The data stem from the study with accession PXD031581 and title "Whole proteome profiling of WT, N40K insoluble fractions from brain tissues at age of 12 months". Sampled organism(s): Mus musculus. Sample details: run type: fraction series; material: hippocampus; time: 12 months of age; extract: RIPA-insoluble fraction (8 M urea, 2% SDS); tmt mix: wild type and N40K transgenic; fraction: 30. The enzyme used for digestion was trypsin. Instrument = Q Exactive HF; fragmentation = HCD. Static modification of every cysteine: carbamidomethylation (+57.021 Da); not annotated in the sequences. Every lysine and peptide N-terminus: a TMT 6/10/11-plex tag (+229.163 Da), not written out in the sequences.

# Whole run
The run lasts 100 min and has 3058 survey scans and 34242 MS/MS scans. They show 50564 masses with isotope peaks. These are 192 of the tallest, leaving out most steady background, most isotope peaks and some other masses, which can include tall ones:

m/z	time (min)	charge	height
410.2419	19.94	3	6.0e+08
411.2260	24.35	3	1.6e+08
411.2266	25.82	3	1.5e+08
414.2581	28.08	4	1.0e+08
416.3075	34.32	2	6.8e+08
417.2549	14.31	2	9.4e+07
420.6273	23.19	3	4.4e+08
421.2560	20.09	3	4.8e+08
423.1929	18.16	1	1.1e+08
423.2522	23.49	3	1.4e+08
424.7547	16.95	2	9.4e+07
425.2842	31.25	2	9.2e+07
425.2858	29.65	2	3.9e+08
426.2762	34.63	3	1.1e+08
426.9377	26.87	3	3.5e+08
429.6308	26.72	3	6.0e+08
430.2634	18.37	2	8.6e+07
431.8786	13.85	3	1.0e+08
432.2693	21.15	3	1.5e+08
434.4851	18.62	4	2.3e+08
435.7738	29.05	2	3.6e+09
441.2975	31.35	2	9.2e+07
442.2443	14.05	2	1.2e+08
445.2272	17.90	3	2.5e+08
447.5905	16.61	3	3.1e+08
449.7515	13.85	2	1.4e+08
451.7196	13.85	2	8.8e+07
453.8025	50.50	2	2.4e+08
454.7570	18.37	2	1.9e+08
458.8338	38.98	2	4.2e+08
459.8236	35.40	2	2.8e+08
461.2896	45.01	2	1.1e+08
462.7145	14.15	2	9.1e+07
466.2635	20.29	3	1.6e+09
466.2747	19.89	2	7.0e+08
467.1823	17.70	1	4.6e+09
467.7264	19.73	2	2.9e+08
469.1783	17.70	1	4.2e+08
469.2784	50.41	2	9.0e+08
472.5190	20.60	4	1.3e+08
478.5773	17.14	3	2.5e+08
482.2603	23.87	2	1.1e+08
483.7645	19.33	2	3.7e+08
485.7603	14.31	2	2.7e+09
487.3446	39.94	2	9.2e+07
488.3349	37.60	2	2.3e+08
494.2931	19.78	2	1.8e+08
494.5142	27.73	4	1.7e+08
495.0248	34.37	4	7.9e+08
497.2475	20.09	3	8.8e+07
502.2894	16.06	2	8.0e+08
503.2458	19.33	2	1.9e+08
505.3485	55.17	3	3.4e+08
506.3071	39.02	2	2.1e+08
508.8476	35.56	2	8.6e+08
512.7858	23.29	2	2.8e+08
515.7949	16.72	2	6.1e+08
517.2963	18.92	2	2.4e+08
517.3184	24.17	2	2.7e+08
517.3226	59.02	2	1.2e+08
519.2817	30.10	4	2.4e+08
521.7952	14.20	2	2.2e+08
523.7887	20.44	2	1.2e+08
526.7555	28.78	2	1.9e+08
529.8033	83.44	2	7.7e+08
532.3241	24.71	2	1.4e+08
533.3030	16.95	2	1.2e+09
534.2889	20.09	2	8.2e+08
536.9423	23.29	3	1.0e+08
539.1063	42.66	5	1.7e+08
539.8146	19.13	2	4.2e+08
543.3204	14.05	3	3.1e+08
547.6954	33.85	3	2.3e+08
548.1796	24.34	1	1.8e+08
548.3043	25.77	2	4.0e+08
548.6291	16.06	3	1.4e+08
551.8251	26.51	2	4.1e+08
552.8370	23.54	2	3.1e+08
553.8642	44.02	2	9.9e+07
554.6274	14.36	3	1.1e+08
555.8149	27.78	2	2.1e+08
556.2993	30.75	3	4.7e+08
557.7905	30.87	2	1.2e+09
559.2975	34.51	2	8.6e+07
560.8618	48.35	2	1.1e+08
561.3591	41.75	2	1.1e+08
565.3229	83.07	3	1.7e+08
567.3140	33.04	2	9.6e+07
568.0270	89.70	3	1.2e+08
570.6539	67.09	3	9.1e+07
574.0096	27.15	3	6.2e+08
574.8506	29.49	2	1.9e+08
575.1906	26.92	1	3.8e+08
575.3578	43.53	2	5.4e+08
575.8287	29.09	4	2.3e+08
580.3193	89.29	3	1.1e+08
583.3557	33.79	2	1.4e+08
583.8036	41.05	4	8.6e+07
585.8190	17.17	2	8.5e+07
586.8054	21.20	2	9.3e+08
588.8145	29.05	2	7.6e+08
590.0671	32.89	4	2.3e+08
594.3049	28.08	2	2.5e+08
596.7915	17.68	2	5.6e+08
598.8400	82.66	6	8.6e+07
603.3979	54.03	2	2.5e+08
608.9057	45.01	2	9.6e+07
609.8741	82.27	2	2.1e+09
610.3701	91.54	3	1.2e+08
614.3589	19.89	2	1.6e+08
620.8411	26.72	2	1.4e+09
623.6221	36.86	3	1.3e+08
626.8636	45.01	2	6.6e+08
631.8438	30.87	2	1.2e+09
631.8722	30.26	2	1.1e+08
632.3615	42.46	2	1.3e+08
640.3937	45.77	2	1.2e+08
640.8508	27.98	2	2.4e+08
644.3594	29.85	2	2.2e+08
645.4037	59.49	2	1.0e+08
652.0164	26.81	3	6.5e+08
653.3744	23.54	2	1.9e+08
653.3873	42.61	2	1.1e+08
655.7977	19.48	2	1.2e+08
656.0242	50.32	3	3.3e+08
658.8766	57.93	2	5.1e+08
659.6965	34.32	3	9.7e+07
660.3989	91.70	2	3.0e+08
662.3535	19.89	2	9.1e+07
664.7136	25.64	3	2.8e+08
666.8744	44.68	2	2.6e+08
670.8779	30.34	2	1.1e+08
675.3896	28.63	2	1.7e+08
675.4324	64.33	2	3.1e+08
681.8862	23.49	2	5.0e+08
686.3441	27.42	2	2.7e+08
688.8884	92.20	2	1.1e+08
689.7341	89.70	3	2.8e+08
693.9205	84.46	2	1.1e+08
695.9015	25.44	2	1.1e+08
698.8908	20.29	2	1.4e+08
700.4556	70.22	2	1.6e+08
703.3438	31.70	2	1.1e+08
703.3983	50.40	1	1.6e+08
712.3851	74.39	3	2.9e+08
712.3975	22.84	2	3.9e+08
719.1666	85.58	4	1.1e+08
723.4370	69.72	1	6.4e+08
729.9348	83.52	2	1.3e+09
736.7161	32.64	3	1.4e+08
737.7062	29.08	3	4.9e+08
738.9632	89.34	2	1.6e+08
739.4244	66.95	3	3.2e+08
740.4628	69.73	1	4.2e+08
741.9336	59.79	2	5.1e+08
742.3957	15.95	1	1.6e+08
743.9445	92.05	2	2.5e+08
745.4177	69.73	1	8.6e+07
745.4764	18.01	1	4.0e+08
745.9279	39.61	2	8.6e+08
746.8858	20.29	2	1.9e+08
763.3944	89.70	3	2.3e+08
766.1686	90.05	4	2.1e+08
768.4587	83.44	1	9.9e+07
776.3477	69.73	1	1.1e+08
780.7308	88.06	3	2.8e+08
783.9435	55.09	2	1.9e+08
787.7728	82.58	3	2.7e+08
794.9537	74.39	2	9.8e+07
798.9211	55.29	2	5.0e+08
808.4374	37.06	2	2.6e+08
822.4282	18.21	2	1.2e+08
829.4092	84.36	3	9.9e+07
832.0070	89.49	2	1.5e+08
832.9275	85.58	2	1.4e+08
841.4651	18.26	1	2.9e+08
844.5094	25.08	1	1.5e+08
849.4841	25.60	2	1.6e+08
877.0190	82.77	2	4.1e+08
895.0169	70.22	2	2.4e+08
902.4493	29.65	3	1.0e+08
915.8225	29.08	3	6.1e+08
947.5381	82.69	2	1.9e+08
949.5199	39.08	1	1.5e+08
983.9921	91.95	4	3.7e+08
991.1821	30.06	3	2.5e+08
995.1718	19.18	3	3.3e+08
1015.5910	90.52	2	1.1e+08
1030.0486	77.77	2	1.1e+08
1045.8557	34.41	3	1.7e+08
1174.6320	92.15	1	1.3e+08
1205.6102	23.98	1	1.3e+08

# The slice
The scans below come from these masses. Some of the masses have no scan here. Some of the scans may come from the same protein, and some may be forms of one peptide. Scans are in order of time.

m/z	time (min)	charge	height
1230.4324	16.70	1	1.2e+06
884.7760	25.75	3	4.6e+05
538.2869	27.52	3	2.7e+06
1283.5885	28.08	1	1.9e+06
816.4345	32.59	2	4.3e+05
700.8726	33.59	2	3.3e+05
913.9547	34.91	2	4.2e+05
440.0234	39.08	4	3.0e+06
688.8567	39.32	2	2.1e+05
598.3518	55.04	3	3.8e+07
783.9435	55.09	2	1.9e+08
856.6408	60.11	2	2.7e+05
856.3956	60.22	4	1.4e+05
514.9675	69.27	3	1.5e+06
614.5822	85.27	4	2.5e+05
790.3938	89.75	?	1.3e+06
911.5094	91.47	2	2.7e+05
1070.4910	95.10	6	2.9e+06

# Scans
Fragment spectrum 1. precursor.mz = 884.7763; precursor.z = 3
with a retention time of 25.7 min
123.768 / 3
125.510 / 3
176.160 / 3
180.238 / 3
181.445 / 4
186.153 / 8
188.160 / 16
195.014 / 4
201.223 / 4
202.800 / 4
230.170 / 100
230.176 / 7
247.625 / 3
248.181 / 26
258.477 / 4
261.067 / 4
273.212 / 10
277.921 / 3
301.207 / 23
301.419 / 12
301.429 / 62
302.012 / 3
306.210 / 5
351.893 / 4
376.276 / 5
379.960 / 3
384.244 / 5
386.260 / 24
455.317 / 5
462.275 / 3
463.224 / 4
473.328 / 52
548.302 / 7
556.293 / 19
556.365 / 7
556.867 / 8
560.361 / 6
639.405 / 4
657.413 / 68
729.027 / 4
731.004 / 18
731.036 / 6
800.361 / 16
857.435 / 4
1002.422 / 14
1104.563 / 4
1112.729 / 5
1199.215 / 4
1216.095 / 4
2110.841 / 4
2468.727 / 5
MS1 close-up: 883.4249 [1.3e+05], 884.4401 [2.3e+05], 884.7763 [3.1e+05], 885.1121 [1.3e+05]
Possible identities:
- AM(+15.99)GDEDSDESGGGSPKPSPK as its M+1 isotope [0.90]
From: Disks large-associated protein 4 (Dlgap4, B1AZP2)
Matched peaks: 230.17 cleaved tag | 657.41 y4 | 473.33 y2 | 301.21 b1 | 556.29 b4-CH4SO | 800.36 b6-CH4SO | 1002.42 b8-CH4SO | 273.21 a1 | 556.87 y6++ isotope | 556.37 y6++ | 560.36 y3 | 384.24 b2-CH4SO | 376.28 y1 | 455.32 y2-H2O | 639.41 y4-H2O

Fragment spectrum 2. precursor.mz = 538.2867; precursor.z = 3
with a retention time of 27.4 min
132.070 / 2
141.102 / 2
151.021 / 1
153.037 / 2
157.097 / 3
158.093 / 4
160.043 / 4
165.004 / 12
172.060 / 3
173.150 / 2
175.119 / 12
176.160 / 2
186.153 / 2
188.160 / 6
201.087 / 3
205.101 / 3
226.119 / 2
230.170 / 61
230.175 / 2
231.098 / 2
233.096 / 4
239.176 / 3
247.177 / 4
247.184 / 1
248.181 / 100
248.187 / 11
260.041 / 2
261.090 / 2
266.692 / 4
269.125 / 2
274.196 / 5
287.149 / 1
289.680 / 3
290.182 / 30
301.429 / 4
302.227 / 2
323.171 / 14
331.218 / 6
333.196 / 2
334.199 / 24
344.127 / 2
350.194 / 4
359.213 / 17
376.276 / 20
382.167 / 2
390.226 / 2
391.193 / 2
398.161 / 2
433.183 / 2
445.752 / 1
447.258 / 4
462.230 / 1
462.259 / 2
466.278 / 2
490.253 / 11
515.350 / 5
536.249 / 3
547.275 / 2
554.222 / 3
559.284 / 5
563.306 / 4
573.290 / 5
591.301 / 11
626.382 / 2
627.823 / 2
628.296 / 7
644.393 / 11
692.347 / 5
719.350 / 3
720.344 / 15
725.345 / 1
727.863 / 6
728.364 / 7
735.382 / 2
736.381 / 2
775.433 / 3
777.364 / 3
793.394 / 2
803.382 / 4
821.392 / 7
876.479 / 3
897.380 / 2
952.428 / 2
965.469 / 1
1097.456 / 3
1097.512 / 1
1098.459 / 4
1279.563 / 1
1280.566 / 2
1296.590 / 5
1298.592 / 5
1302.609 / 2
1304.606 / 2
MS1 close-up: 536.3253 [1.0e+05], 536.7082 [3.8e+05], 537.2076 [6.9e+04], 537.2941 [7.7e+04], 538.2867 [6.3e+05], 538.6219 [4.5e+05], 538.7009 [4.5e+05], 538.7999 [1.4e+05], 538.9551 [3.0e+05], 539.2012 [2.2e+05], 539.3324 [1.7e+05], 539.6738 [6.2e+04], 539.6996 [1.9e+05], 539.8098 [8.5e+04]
Possible identities:
- EMTETMERK [0.99]
From: Unconventional myosin-Va (Myo5a, Q99104)
Matched peaks: 230.17 cleaved tag | 376.28 y1 | 359.21 b1 | 720.34 b4 | 644.39 y3-NH3 | 591.30 b3 | 490.25 b2 | 821.39 b5 | 692.35 a4 | 515.35 y2-NH3 | 573.29 b3-H2O | 803.38 b5-H2O | 266.69 y2++ | 447.26 y5++ | 563.31 a3 | 775.43 y4-NH3 | 876.48 y5-NH3 | 627.82 y8++ | 952.43 b6 | 462.26 a2 | 793.39 a5

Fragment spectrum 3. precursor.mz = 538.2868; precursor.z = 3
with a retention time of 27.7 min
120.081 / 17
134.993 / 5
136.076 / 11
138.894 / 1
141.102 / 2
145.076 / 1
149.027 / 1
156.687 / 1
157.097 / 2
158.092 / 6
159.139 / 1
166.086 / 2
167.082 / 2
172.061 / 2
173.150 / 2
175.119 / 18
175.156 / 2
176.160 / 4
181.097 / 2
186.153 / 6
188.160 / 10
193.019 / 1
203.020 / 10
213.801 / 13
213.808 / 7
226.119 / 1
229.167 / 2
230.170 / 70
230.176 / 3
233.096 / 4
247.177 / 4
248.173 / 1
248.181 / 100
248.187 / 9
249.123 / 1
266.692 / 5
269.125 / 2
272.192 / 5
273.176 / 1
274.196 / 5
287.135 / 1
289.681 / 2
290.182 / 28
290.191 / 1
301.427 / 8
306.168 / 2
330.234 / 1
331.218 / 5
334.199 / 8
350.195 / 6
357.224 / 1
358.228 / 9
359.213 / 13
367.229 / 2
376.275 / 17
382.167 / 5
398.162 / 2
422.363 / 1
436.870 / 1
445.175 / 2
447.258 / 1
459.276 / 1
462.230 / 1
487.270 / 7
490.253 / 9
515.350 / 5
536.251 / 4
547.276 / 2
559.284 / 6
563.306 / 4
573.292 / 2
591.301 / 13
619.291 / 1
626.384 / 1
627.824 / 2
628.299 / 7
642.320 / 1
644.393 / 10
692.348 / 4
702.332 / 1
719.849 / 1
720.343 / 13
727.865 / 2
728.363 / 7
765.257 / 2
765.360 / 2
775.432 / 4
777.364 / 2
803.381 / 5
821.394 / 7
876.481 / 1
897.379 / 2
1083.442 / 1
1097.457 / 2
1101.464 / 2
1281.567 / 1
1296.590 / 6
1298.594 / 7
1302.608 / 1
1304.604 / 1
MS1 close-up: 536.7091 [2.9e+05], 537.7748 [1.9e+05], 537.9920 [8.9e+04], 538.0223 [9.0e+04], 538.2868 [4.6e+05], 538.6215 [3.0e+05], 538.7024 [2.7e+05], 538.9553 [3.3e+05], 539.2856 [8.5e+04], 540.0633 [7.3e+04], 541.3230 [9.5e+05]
The same precursor as scan 2 and at about the same time. Recurring here: that scan's b2, b3, b4, b5, y1, y2++, y5++ and y8++.
Possible identities:
- EMTETMERK [0.99]
From: Unconventional myosin-Va (Myo5a, Q99104)
Matched peaks: 230.17 cleaved tag | 376.28 y1 | 359.21 b1 | 720.34 b4 | 591.30 b3 | 644.39 y3-NH3 | 490.25 b2 | 821.39 b5 | 266.69 y2++ | 803.38 b5-H2O | 515.35 y2-NH3 | 692.35 a4 | 563.31 a3 | 775.43 y4-NH3 | 573.29 b3-H2O | 627.82 y8++ | 619.29 b8++ | 447.26 y5++ | 876.48 y5-NH3 | 702.33 b4-H2O

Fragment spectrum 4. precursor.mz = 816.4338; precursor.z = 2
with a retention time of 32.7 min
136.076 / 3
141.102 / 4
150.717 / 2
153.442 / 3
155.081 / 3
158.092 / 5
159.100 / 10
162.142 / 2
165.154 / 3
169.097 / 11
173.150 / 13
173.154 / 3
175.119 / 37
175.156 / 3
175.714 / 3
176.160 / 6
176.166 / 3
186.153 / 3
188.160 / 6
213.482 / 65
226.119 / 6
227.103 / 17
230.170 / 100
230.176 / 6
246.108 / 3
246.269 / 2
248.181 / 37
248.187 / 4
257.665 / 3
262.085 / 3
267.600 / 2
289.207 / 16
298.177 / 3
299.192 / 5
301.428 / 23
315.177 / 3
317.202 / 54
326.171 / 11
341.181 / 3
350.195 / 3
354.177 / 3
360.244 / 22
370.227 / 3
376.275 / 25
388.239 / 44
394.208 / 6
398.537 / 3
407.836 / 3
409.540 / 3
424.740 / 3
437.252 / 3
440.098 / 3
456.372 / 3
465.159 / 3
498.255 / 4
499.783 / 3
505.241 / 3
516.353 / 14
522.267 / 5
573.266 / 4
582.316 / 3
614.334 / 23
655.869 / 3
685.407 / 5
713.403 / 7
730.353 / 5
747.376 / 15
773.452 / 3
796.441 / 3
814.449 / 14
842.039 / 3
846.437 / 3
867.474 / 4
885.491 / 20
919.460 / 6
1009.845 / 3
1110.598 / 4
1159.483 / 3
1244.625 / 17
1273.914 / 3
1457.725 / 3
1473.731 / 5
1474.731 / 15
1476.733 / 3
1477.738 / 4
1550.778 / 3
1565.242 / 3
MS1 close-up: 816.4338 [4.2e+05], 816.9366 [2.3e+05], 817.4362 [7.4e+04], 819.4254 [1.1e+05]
Possible identities:
- SAPEVTAPGAP(+15.99)AYR [0.55]
From: Unconventional myosin-Va (Myo5a, Q99104), if the peptide is right
Matched peaks: 230.17 cleaved tag | 317.20 b1 | 388.24 b2 | 175.12 y1 | 614.33 b4 | 360.24 a2 | 885.49 b7 | 1244.63 y12 | 289.21 a1 | 747.38 y7 | 814.45 b6 | 326.17 int PEV | 713.40 b5 | 226.12 int APG | 919.46 y9 | 158.09 y1-NH3 | 730.35 y7-NH3 | 685.41 a5 | 522.27 y4 | 1110.60 b10 | 867.47 b7-H2O | 498.26 int PEVTA | 573.27 int PGAP(+15.99)AY | 136.08 immonium Y | 505.24 y4-NH3 | 796.44 b6-H2O | 370.23 b2-H2O

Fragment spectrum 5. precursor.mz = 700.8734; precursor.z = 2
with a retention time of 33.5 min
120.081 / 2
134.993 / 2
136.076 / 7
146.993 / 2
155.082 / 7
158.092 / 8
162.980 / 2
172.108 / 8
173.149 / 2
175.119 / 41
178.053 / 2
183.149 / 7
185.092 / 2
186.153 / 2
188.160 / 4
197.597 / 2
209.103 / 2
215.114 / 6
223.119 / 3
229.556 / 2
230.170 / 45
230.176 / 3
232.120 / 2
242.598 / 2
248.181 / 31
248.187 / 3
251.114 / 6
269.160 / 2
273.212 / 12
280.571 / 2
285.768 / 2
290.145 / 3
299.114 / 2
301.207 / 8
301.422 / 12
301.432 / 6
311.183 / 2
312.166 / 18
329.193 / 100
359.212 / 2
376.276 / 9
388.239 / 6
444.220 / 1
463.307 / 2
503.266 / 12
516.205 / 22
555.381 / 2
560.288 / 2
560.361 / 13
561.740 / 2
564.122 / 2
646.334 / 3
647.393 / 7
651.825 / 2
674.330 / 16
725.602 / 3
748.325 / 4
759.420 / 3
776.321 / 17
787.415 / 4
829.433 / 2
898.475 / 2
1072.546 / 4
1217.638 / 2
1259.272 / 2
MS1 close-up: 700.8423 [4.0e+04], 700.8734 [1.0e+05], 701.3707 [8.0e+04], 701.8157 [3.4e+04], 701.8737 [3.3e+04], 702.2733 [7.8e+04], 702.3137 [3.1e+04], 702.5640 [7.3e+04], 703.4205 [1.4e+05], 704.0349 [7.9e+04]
Possible identities:
- ASDGNLLGDPGR [0.99]
From: Calsenilin (Kcnip3, Q9QXT8)
Matched peaks: 329.19 y3 | 230.17 cleaved tag | 175.12 y1 | 312.17 y3-NH3 | 674.33 b5 | 503.27 b3 | 273.21 a1 | 301.21 b1 | 158.09 y1-NH3 | 155.08 int PG | 215.11 y2-NH3 | 388.24 b2 | 787.42 b6 | 1072.55 b9 | 759.42 a6 | 646.33 a5 | 898.48 y9 | 311.18 y3-H2O | 560.29 b4 | 444.22 y4

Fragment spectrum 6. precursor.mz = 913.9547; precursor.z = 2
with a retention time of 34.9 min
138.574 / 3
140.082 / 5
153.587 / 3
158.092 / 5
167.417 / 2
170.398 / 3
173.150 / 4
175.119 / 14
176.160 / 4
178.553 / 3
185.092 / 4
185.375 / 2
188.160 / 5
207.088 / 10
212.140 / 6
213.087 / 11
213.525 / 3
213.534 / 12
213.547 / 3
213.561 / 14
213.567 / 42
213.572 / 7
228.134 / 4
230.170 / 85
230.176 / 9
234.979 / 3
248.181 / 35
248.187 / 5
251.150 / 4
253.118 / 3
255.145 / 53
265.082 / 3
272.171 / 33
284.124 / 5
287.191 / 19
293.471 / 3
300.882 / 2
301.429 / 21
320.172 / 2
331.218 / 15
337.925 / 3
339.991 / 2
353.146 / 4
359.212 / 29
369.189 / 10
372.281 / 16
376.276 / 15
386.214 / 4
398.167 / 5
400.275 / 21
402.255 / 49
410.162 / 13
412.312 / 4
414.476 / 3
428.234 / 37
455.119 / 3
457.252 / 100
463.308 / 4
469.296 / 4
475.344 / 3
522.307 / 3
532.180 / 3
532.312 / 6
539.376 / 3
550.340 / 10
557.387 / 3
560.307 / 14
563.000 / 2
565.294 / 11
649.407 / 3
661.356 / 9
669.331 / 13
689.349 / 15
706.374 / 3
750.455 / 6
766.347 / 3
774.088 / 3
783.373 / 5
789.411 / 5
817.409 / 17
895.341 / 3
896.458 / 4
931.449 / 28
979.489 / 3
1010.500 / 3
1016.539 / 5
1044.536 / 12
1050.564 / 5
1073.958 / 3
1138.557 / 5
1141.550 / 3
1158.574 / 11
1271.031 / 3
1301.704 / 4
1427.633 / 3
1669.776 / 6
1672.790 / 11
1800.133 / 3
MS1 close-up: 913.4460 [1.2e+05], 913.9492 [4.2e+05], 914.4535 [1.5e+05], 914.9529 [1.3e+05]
Possible identities:
- GLCEQNLNPDANPR [0.99]
From: Disks large-associated protein 4 (Dlgap4, B1AZP2)
Matched peaks: 457.25 y4 | 230.17 cleaved tag | 255.15 y2-NH3 | 272.17 y2 | 931.45 b6 | 400.28 b2 | 287.19 b1 | 817.41 b5 | 372.28 a2 | 689.35 b4 | 175.12 y1 | 560.31 b3 | 669.33 y6 | 1044.54 b7 | 1158.57 b8 | 369.19 y3-NH3 | 661.36 a4 | 532.31 a3 | 789.41 a5 | 158.09 y1-NH3 | 1138.56 y10 | 783.37 y7 | 284.12 int PDA | 1016.54 a7 | 398.17 int NPDA | 386.21 y3 | 896.46 y8 | 1141.55 b8-NH3 | 766.35 y7-NH3 | 1427.63 y12 | 532.18 int CEQN | 1010.50 y9

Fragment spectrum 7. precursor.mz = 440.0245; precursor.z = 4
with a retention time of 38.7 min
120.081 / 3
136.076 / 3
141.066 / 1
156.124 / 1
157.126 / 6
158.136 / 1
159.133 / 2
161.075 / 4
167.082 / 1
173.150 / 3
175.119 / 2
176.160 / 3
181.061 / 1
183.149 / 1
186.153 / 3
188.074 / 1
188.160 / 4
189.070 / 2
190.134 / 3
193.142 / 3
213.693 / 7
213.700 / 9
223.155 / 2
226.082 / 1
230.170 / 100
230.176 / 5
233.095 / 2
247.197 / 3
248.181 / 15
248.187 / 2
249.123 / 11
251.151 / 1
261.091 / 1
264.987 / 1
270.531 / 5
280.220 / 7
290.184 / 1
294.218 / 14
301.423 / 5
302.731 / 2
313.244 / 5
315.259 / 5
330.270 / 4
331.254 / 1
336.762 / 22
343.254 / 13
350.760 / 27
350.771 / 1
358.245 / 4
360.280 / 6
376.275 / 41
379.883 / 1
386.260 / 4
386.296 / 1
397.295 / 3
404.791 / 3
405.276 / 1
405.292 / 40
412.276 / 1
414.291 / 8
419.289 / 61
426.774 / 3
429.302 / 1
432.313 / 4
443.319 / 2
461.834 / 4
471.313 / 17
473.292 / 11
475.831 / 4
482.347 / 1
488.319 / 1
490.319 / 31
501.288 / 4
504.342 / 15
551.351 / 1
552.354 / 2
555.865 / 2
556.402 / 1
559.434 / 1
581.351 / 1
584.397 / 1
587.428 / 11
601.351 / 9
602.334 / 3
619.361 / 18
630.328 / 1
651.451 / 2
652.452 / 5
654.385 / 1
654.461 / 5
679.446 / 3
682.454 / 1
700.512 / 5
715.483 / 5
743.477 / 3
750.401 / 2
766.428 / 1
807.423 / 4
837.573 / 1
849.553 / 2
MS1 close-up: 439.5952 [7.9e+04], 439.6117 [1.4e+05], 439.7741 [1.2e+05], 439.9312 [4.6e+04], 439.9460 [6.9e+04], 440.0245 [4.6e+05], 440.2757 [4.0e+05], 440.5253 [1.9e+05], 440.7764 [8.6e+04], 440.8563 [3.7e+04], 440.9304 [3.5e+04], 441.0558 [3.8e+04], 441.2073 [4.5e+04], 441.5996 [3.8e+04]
Possible identities:
- KLHIGMENK [0.99]
From: Unconventional myosin-Va (Myo5a, Q99104)
Matched peaks: 230.17 cleaved tag | 419.29 b3++ | 376.28 y1 | 490.32 y2 | 350.76 b2++ | 619.36 y3 | 504.34 b5++ | 294.22 b1++ | 587.43 b1 | 473.29 y2-NH3 | 601.35 y3-H2O | 700.51 b2 | 807.42 y5 | 475.83 b4++ | 602.33 y3-NH3 | 750.40 y4 | 559.43 a1 | 837.57 b3

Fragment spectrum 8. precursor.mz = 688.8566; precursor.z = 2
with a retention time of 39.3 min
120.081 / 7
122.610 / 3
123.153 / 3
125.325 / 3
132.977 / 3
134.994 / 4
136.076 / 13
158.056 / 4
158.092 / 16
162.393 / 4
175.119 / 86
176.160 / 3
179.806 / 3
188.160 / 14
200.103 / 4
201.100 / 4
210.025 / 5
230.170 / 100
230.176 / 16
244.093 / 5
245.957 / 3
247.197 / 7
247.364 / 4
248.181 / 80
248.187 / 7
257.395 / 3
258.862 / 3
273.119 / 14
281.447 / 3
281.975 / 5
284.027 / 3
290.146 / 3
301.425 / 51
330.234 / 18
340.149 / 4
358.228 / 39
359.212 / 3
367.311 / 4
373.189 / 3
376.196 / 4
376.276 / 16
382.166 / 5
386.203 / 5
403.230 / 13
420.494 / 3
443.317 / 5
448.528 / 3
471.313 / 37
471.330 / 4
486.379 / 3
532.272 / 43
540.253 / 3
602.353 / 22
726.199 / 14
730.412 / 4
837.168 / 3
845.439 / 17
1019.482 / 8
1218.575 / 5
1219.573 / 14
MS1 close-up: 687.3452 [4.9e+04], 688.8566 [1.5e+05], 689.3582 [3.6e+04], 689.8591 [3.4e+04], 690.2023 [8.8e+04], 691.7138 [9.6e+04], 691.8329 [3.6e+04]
Possible identities:
- QLMQDELDR [0.99]
From: Unconventional myosin-Va (Myo5a, Q99104)
Matched peaks: 230.17 cleaved tag | 175.12 y1 | 532.27 y4 | 358.23 b1 | 471.31 b2 | 602.35 b3 | 330.23 a1 | 845.44 b5 | 158.09 y1-NH3 | 273.12 y2-NH3 | 403.23 y3 | 1019.48 y8 | 244.09 int QD | 386.20 y3-NH3 | 443.32 a2 | 730.41 b4 | 290.15 y2 | 373.19 int LMQ

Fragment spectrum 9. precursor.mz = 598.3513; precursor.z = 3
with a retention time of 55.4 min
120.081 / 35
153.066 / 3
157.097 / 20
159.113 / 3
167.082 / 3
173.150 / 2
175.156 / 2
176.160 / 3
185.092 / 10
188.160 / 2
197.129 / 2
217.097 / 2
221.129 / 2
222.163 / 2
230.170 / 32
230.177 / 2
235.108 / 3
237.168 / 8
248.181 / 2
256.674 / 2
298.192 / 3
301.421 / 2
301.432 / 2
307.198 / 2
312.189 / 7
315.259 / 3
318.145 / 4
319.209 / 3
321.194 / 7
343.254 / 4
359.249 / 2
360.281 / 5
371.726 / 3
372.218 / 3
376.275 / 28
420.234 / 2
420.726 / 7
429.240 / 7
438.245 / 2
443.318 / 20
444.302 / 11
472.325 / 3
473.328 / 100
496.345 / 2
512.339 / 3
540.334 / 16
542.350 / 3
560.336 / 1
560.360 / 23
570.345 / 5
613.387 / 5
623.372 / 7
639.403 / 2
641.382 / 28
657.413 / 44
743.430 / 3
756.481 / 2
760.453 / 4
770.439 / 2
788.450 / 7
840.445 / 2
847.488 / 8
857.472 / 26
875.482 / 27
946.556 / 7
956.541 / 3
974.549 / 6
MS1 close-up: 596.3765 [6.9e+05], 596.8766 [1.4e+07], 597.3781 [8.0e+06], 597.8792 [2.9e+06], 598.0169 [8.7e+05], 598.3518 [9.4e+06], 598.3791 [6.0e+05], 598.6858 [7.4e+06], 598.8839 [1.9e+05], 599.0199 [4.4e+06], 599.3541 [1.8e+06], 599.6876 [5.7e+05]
Possible identities: unknown

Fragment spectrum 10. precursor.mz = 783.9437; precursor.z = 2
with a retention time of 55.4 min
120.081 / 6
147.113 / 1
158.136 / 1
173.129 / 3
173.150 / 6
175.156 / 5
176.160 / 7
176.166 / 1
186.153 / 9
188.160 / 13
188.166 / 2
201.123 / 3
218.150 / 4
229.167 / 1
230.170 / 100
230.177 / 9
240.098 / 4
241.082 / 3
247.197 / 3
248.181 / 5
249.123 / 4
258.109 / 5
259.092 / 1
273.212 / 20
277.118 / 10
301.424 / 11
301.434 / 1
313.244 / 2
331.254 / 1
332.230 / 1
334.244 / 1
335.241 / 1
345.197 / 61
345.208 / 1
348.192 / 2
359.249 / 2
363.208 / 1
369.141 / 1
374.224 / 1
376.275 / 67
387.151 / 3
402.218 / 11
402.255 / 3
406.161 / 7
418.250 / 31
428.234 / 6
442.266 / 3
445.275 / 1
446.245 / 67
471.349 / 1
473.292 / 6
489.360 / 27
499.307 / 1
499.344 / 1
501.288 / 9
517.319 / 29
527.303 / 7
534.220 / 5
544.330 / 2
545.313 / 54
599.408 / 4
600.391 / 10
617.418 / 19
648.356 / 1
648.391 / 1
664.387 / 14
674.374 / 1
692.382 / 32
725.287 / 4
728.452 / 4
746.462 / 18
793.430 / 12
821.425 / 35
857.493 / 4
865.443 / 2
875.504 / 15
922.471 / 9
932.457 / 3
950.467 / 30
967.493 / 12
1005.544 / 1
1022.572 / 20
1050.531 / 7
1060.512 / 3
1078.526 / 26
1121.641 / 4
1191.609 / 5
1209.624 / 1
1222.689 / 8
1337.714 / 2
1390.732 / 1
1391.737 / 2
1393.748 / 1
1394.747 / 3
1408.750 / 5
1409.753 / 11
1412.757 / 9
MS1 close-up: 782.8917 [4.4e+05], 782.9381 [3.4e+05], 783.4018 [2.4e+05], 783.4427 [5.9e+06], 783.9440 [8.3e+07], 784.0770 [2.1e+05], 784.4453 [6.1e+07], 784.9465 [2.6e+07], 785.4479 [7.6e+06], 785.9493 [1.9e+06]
Possible identities:
- DTVFEEQIK [0.99]
From: Unconventional myosin-Va (Myo5a, Q99104)
Matched peaks: 230.17 cleaved tag | 446.25 b2 | 376.28 y1 | 345.20 b1 | 545.31 b3 | 821.43 b5 | 692.38 b4 | 418.25 a2 | 950.47 b6 | 517.32 a3 | 489.36 y2 | 1078.53 b7 | 1022.57 y6 | 617.42 y3 | 746.46 y4 | 875.50 y5 | 664.39 a4 | 793.43 a5 | 600.39 y3-NH3 | 277.12 int FE | 922.47 a6 | 1222.69 y8 | 406.16 int FEE | 527.30 b3-H2O | 1050.53 a7 | 120.08 immonium F | 428.23 b2-H2O | 258.11 int EQ | 534.22 int FEEQ | 1191.61 b8 | 249.12 int FE-CO | 1121.64 y7 | 857.49 y5-H2O | 728.45 y4-H2O | 240.10 int EQ-H2O | 599.41 y3-H2O | 173.13 int TV-CO | 241.08 int EE-H2O | 387.15 int EEQ | 1060.51 b7-H2O | 932.46 b6-H2O | 201.12 int TV | 359.25 y1-NH3 | 348.19 int TVF | 369.14 int EEQ-H2O | 259.09 int EE | 674.37 b4-H2O | 471.35 y2-H2O | 1005.54 y6-NH3

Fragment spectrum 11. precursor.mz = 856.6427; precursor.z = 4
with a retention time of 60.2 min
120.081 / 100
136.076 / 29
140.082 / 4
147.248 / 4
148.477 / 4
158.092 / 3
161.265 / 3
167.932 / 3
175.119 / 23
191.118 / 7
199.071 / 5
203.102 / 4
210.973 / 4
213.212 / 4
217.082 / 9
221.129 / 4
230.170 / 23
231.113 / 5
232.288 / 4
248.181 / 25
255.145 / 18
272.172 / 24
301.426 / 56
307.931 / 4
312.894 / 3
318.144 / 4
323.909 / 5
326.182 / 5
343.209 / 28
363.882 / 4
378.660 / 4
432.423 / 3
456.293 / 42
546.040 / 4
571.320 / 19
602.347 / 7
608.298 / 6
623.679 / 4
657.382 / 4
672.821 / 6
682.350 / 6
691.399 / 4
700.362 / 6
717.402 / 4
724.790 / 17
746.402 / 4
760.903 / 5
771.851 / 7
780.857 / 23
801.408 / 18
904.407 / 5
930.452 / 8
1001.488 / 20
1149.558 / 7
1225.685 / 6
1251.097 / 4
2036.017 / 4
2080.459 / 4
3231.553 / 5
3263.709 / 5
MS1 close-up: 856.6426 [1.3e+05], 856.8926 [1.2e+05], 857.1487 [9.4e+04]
Possible identities:
- RTDSTHSSNESEYTFSSEFAETEDIAPR as its M+1 isotope [0.90]
From: Unconventional myosin-Va (Myo5a, Q99104)
Matched peaks: 120.08 immonium F | 456.29 y4 | 136.08 immonium Y | 343.21 y3 | 272.17 y2 | 230.17 cleaved tag | 175.12 y1 | 780.86 b12++ | 1001.49 y9 | 571.32 y5 | 255.15 y2-NH3 | 801.41 y7 | 217.08 int TD | 930.45 y8 | 602.35 b3 | 771.85 b12-H2O++ | 682.35 y6-H2O | 700.36 y6 | 608.30 b9++ | 672.82 b10++ | 199.07 int TD-H2O | 904.41 b14-NH3++ | 326.18 y3-NH3 | 158.09 y1-NH3

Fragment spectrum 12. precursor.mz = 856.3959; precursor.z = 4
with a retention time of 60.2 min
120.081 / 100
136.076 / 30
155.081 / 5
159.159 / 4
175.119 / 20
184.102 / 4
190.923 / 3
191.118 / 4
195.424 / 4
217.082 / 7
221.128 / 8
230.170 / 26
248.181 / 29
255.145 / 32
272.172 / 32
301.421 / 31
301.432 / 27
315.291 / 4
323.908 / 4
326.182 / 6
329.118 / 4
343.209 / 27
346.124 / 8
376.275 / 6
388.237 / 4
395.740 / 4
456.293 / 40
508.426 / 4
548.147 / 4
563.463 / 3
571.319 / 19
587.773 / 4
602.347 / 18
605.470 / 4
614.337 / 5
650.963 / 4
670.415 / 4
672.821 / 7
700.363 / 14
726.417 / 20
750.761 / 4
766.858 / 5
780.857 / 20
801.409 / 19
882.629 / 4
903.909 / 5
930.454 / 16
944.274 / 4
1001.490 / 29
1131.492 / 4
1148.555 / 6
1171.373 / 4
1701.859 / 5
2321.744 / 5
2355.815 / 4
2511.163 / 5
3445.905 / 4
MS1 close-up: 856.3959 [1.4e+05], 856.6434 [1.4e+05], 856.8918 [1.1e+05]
Possible identities:
- RTDSTHSSNESEYTFSSEFAETEDIAPR [0.90]
From: Unconventional myosin-Va (Myo5a, Q99104)
Matched peaks: 120.08 immonium F | 456.29 y4 | 272.17 y2 | 255.15 y2-NH3 | 136.08 immonium Y | 1001.49 y9 | 343.21 y3 | 230.17 cleaved tag | 780.86 b12++ | 175.12 y1 | 571.32 y5 | 801.41 y7 | 602.35 b3 | 930.45 y8 | 700.36 y6 | 346.12 int ESE | 672.82 b10++ | 217.08 int TD | 326.18 y3-NH3 | 1148.56 y10 | 903.91 b14-H2O++

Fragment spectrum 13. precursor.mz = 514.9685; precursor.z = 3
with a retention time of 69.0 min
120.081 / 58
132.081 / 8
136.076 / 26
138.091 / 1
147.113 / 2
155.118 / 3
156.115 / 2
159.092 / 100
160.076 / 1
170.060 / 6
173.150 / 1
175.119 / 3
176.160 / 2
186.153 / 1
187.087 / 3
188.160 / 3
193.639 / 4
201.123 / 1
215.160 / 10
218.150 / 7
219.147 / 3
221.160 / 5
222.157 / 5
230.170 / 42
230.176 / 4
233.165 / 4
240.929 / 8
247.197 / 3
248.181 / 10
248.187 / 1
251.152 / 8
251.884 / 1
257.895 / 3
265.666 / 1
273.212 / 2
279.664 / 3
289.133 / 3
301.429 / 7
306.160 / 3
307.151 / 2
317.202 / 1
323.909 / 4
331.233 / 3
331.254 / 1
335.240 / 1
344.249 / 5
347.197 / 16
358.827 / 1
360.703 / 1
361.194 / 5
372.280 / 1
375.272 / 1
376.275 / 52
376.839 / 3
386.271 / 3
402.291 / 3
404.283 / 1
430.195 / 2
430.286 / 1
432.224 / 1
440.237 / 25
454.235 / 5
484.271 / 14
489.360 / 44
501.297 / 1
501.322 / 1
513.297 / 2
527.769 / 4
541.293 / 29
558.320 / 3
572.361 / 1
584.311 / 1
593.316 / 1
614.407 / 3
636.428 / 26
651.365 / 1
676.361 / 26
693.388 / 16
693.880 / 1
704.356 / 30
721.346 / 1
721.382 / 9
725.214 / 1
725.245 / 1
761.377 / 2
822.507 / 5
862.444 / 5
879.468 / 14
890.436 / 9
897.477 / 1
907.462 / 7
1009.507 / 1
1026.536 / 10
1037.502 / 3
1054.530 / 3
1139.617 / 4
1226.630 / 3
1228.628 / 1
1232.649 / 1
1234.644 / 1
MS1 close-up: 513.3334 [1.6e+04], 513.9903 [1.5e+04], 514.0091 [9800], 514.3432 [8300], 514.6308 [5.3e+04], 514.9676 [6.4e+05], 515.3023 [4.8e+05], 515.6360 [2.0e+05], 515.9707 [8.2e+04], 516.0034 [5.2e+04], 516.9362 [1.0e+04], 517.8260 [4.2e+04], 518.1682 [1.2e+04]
Possible identities:
- RDGYWFLK [0.99]
From: Disks large-associated protein 4 (Dlgap4, B1AZP2)
Matched peaks: 159.09 immonium W | 120.08 immonium F | 376.28 y1 | 489.36 y2 | 230.17 cleaved tag | 704.36 b4-NH3 | 541.29 b3-NH3 | 136.08 immonium Y | 636.43 y3 | 693.39 a4 | 484.27 b2-NH3 | 879.47 a5 | 1026.54 a6 | 890.44 b5-NH3 | 721.38 b4 | 251.15 b2++ | 907.46 b5 | 361.19 b4++ | 454.24 b5++ | 822.51 y4 | 1139.62 y7-H2O | 527.77 b6++ | 193.64 b1++ | 386.27 b1 | 1037.50 b6-NH3 | 279.66 b3++ | 1054.53 b6 | 558.32 b3 | 501.30 b2 | 584.31 b7++

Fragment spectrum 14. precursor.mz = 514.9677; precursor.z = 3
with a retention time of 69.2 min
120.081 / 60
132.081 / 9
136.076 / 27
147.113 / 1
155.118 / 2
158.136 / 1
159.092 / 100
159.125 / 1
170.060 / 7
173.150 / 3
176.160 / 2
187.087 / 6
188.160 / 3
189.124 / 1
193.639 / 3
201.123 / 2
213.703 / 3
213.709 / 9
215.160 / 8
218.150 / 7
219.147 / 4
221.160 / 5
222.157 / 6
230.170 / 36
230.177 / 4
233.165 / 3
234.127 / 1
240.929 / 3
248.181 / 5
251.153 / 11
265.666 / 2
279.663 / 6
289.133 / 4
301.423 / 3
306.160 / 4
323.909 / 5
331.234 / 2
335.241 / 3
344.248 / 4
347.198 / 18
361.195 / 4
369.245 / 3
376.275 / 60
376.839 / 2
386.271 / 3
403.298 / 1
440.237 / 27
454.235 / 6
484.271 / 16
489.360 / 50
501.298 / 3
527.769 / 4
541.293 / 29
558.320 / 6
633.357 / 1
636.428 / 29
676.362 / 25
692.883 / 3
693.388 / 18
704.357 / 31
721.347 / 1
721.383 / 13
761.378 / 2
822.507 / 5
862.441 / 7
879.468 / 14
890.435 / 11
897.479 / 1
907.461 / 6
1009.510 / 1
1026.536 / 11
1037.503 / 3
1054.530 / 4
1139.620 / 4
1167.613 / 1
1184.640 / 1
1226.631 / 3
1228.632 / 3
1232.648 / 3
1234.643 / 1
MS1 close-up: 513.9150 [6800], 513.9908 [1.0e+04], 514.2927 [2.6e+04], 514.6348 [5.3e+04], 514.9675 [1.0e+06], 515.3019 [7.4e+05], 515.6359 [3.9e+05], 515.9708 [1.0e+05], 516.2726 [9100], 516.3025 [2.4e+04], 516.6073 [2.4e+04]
Same precursor as scan 13 and at about the same time. The peaks in common include that scan's b5, b5++, b6, b6++, y1, y2, y3 and y4.
Possible identities:
- RDGYWFLK [0.99]
From: Disks large-associated protein 4 (Dlgap4, B1AZP2)
Matched peaks: 159.09 immonium W | 376.28 y1 | 120.08 immonium F | 489.36 y2 | 230.17 cleaved tag | 704.36 b4-NH3 | 636.43 y3 | 541.29 b3-NH3 | 136.08 immonium Y | 693.39 a4 | 484.27 b2-NH3 | 879.47 a5 | 721.38 b4 | 1026.54 a6 | 251.15 b2++ | 890.44 b5-NH3 | 907.46 b5 | 558.32 b3 | 454.24 b5++ | 279.66 b3++ | 822.51 y4 | 361.20 b4++ | 1054.53 b6 | 527.77 b6++ | 1139.62 a7 | 386.27 b1 | 501.30 b2 | 1037.50 b6-NH3 | 193.64 b1++ | 1167.61 b7

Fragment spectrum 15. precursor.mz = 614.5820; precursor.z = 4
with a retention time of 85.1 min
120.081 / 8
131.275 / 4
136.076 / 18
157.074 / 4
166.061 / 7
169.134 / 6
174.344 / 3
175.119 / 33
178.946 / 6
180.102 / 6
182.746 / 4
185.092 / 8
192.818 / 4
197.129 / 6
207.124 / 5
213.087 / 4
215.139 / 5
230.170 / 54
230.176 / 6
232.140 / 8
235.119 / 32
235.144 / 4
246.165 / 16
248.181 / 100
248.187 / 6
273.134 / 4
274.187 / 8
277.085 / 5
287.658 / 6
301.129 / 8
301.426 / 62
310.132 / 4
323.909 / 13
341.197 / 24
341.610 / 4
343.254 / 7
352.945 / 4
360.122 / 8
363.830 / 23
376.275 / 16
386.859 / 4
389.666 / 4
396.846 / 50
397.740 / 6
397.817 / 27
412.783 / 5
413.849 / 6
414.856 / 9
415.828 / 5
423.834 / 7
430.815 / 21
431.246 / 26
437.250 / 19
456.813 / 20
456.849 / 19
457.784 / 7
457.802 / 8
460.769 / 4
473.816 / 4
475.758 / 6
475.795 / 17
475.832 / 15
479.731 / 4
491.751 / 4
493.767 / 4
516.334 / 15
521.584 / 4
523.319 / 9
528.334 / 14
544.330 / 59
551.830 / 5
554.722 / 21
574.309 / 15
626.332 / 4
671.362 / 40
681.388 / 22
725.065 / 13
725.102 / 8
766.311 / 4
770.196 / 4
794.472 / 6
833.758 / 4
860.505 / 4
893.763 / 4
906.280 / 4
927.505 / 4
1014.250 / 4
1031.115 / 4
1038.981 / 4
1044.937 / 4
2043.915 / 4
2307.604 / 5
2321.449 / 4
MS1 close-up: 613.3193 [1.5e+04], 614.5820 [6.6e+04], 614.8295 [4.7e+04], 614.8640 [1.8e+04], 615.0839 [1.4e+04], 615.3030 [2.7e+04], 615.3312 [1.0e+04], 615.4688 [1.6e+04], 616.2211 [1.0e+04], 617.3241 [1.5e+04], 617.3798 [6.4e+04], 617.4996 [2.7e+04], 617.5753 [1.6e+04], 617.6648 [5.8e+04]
Possible identities:
- NSLHLLM(+15.99)ETLNATTPHYVR [0.99]
From: Unconventional myosin-Va (Myo5a, Q99104)
Matched peaks: 544.33 b3 | 230.17 cleaved tag | 671.36 y5 | 175.12 y1 | 431.25 b2 | 341.20 b4++ | 681.39 b4 | 437.25 y3 | 136.08 immonium Y | 516.33 a3 | 574.31 y4 | 274.19 y2 | 287.66 y4++ | 794.47 b5 | 397.74 b5++

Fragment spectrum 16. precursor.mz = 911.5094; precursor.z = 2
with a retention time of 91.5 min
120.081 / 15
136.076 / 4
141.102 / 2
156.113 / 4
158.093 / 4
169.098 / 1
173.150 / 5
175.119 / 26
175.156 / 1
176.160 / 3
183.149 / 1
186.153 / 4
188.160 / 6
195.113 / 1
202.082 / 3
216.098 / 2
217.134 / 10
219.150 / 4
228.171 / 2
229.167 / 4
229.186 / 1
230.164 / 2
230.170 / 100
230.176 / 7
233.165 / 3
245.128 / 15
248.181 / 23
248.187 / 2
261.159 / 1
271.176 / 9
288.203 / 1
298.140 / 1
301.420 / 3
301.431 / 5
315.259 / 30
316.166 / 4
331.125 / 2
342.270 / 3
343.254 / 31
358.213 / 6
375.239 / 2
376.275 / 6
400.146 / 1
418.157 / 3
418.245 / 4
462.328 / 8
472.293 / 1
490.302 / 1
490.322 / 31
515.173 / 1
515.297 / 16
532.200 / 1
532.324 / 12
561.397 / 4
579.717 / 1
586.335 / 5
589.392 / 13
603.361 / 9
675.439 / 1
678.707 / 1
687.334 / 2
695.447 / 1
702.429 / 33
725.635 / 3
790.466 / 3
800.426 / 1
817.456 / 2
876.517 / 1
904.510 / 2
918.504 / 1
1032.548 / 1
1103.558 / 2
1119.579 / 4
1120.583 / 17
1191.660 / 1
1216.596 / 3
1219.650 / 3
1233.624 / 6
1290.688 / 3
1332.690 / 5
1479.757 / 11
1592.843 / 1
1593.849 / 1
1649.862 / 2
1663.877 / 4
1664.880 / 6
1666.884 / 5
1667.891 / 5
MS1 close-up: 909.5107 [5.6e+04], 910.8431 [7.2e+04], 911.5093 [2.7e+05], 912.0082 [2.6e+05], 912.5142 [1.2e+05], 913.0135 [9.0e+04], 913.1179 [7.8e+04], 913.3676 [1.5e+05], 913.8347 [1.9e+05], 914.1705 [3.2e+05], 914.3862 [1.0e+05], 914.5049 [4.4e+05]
Possible identities:
- IFVNSNTDVAPFLR [0.99]
From: Probable ATP-dependent RNA helicase DDX27 (Ddx27, Q921N6)
Matched peaks: 230.17 cleaved tag | 702.43 y6 | 343.25 b1 | 490.32 b2 | 315.26 a1 | 175.12 y1 | 1120.58 b8 | 515.30 y4-NH3 | 120.08 immonium F | 245.13 int PF | 589.39 b3 | 532.32 y4 | 1479.76 y13 | 217.13 int PF-CO | 603.36 y5 | 271.18 y2-NH3 | 462.33 a2 | 1233.62 y11 | 358.21 int PFL | 586.34 y5-NH3 | 1332.69 y12 | 158.09 y1-NH3 | 561.40 a3 | 1119.58 y10 | 316.17 int APF | 418.25 y3-NH3 | 790.47 b5 | 1219.65 b9 | 233.17 int FL-CO | 418.16 int SNTD | 202.08 int NS | 1216.60 y11-NH3 | 1290.69 b10 | 141.10 int AP-CO | 817.46 y7 | 331.13 int NTD | 216.10 int NT | 1103.56 b8-NH3 | 904.51 b6 | 169.10 int AP | 800.43 y7-NH3 | 1191.66 a9 | 918.50 y8 | 261.16 int FL | 288.20 y2 | 876.52 a6 | 1032.55 y9

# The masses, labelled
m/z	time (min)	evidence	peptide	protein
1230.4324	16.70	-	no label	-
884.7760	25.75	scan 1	AM(+15.99)GDEDSDESGGGSPKPSPK as its M+1 isotope	Dlgap4
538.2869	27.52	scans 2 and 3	EMTETMERK	Myo5a
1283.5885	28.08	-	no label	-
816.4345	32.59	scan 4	SAPEVTAPGAP(+15.99)AYR (uncertain)	Myo5a, if the peptide is right
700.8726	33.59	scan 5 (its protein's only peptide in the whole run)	ASDGNLLGDPGR	Kcnip3 (rests on one peptide)
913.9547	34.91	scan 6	GLCEQNLNPDANPR	Dlgap4
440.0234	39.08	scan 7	KLHIGMENK	Myo5a
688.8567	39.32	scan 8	QLMQDELDR	Myo5a
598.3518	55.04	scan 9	no label	-
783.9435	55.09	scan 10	DTVFEEQIK	Myo5a
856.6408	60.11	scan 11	RTDSTHSSNESEYTFSSEFAETEDIAPR as its M+1 isotope	Myo5a
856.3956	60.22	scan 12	RTDSTHSSNESEYTFSSEFAETEDIAPR	Myo5a
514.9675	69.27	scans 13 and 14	RDGYWFLK	Dlgap4
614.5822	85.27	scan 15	NSLHLLM(+15.99)ETLNATTPHYVR	Myo5a
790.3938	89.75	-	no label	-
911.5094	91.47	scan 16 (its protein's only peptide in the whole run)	IFVNSNTDVAPFLR	Ddx27 (rests on one peptide)
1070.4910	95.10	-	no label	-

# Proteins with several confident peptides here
- Scans 1, 6, 13 and 14: 3 peptides of Disks large-associated protein 4 (Dlgap4, B1AZP2). These scans cover residues 371-390, 802-809 and 862-875 of its 992 residues.
- Scans 2, 3, 7, 8, 10, 11, 12 and 15: 6 peptides of Unconventional myosin-Va (Myo5a, Q99104). These scans cover residues 570-578, 641-659, 920-928, 1051-1059, 1112-1139 and 1170-1178 of its 1853 residues. Scan 4 may belong here too.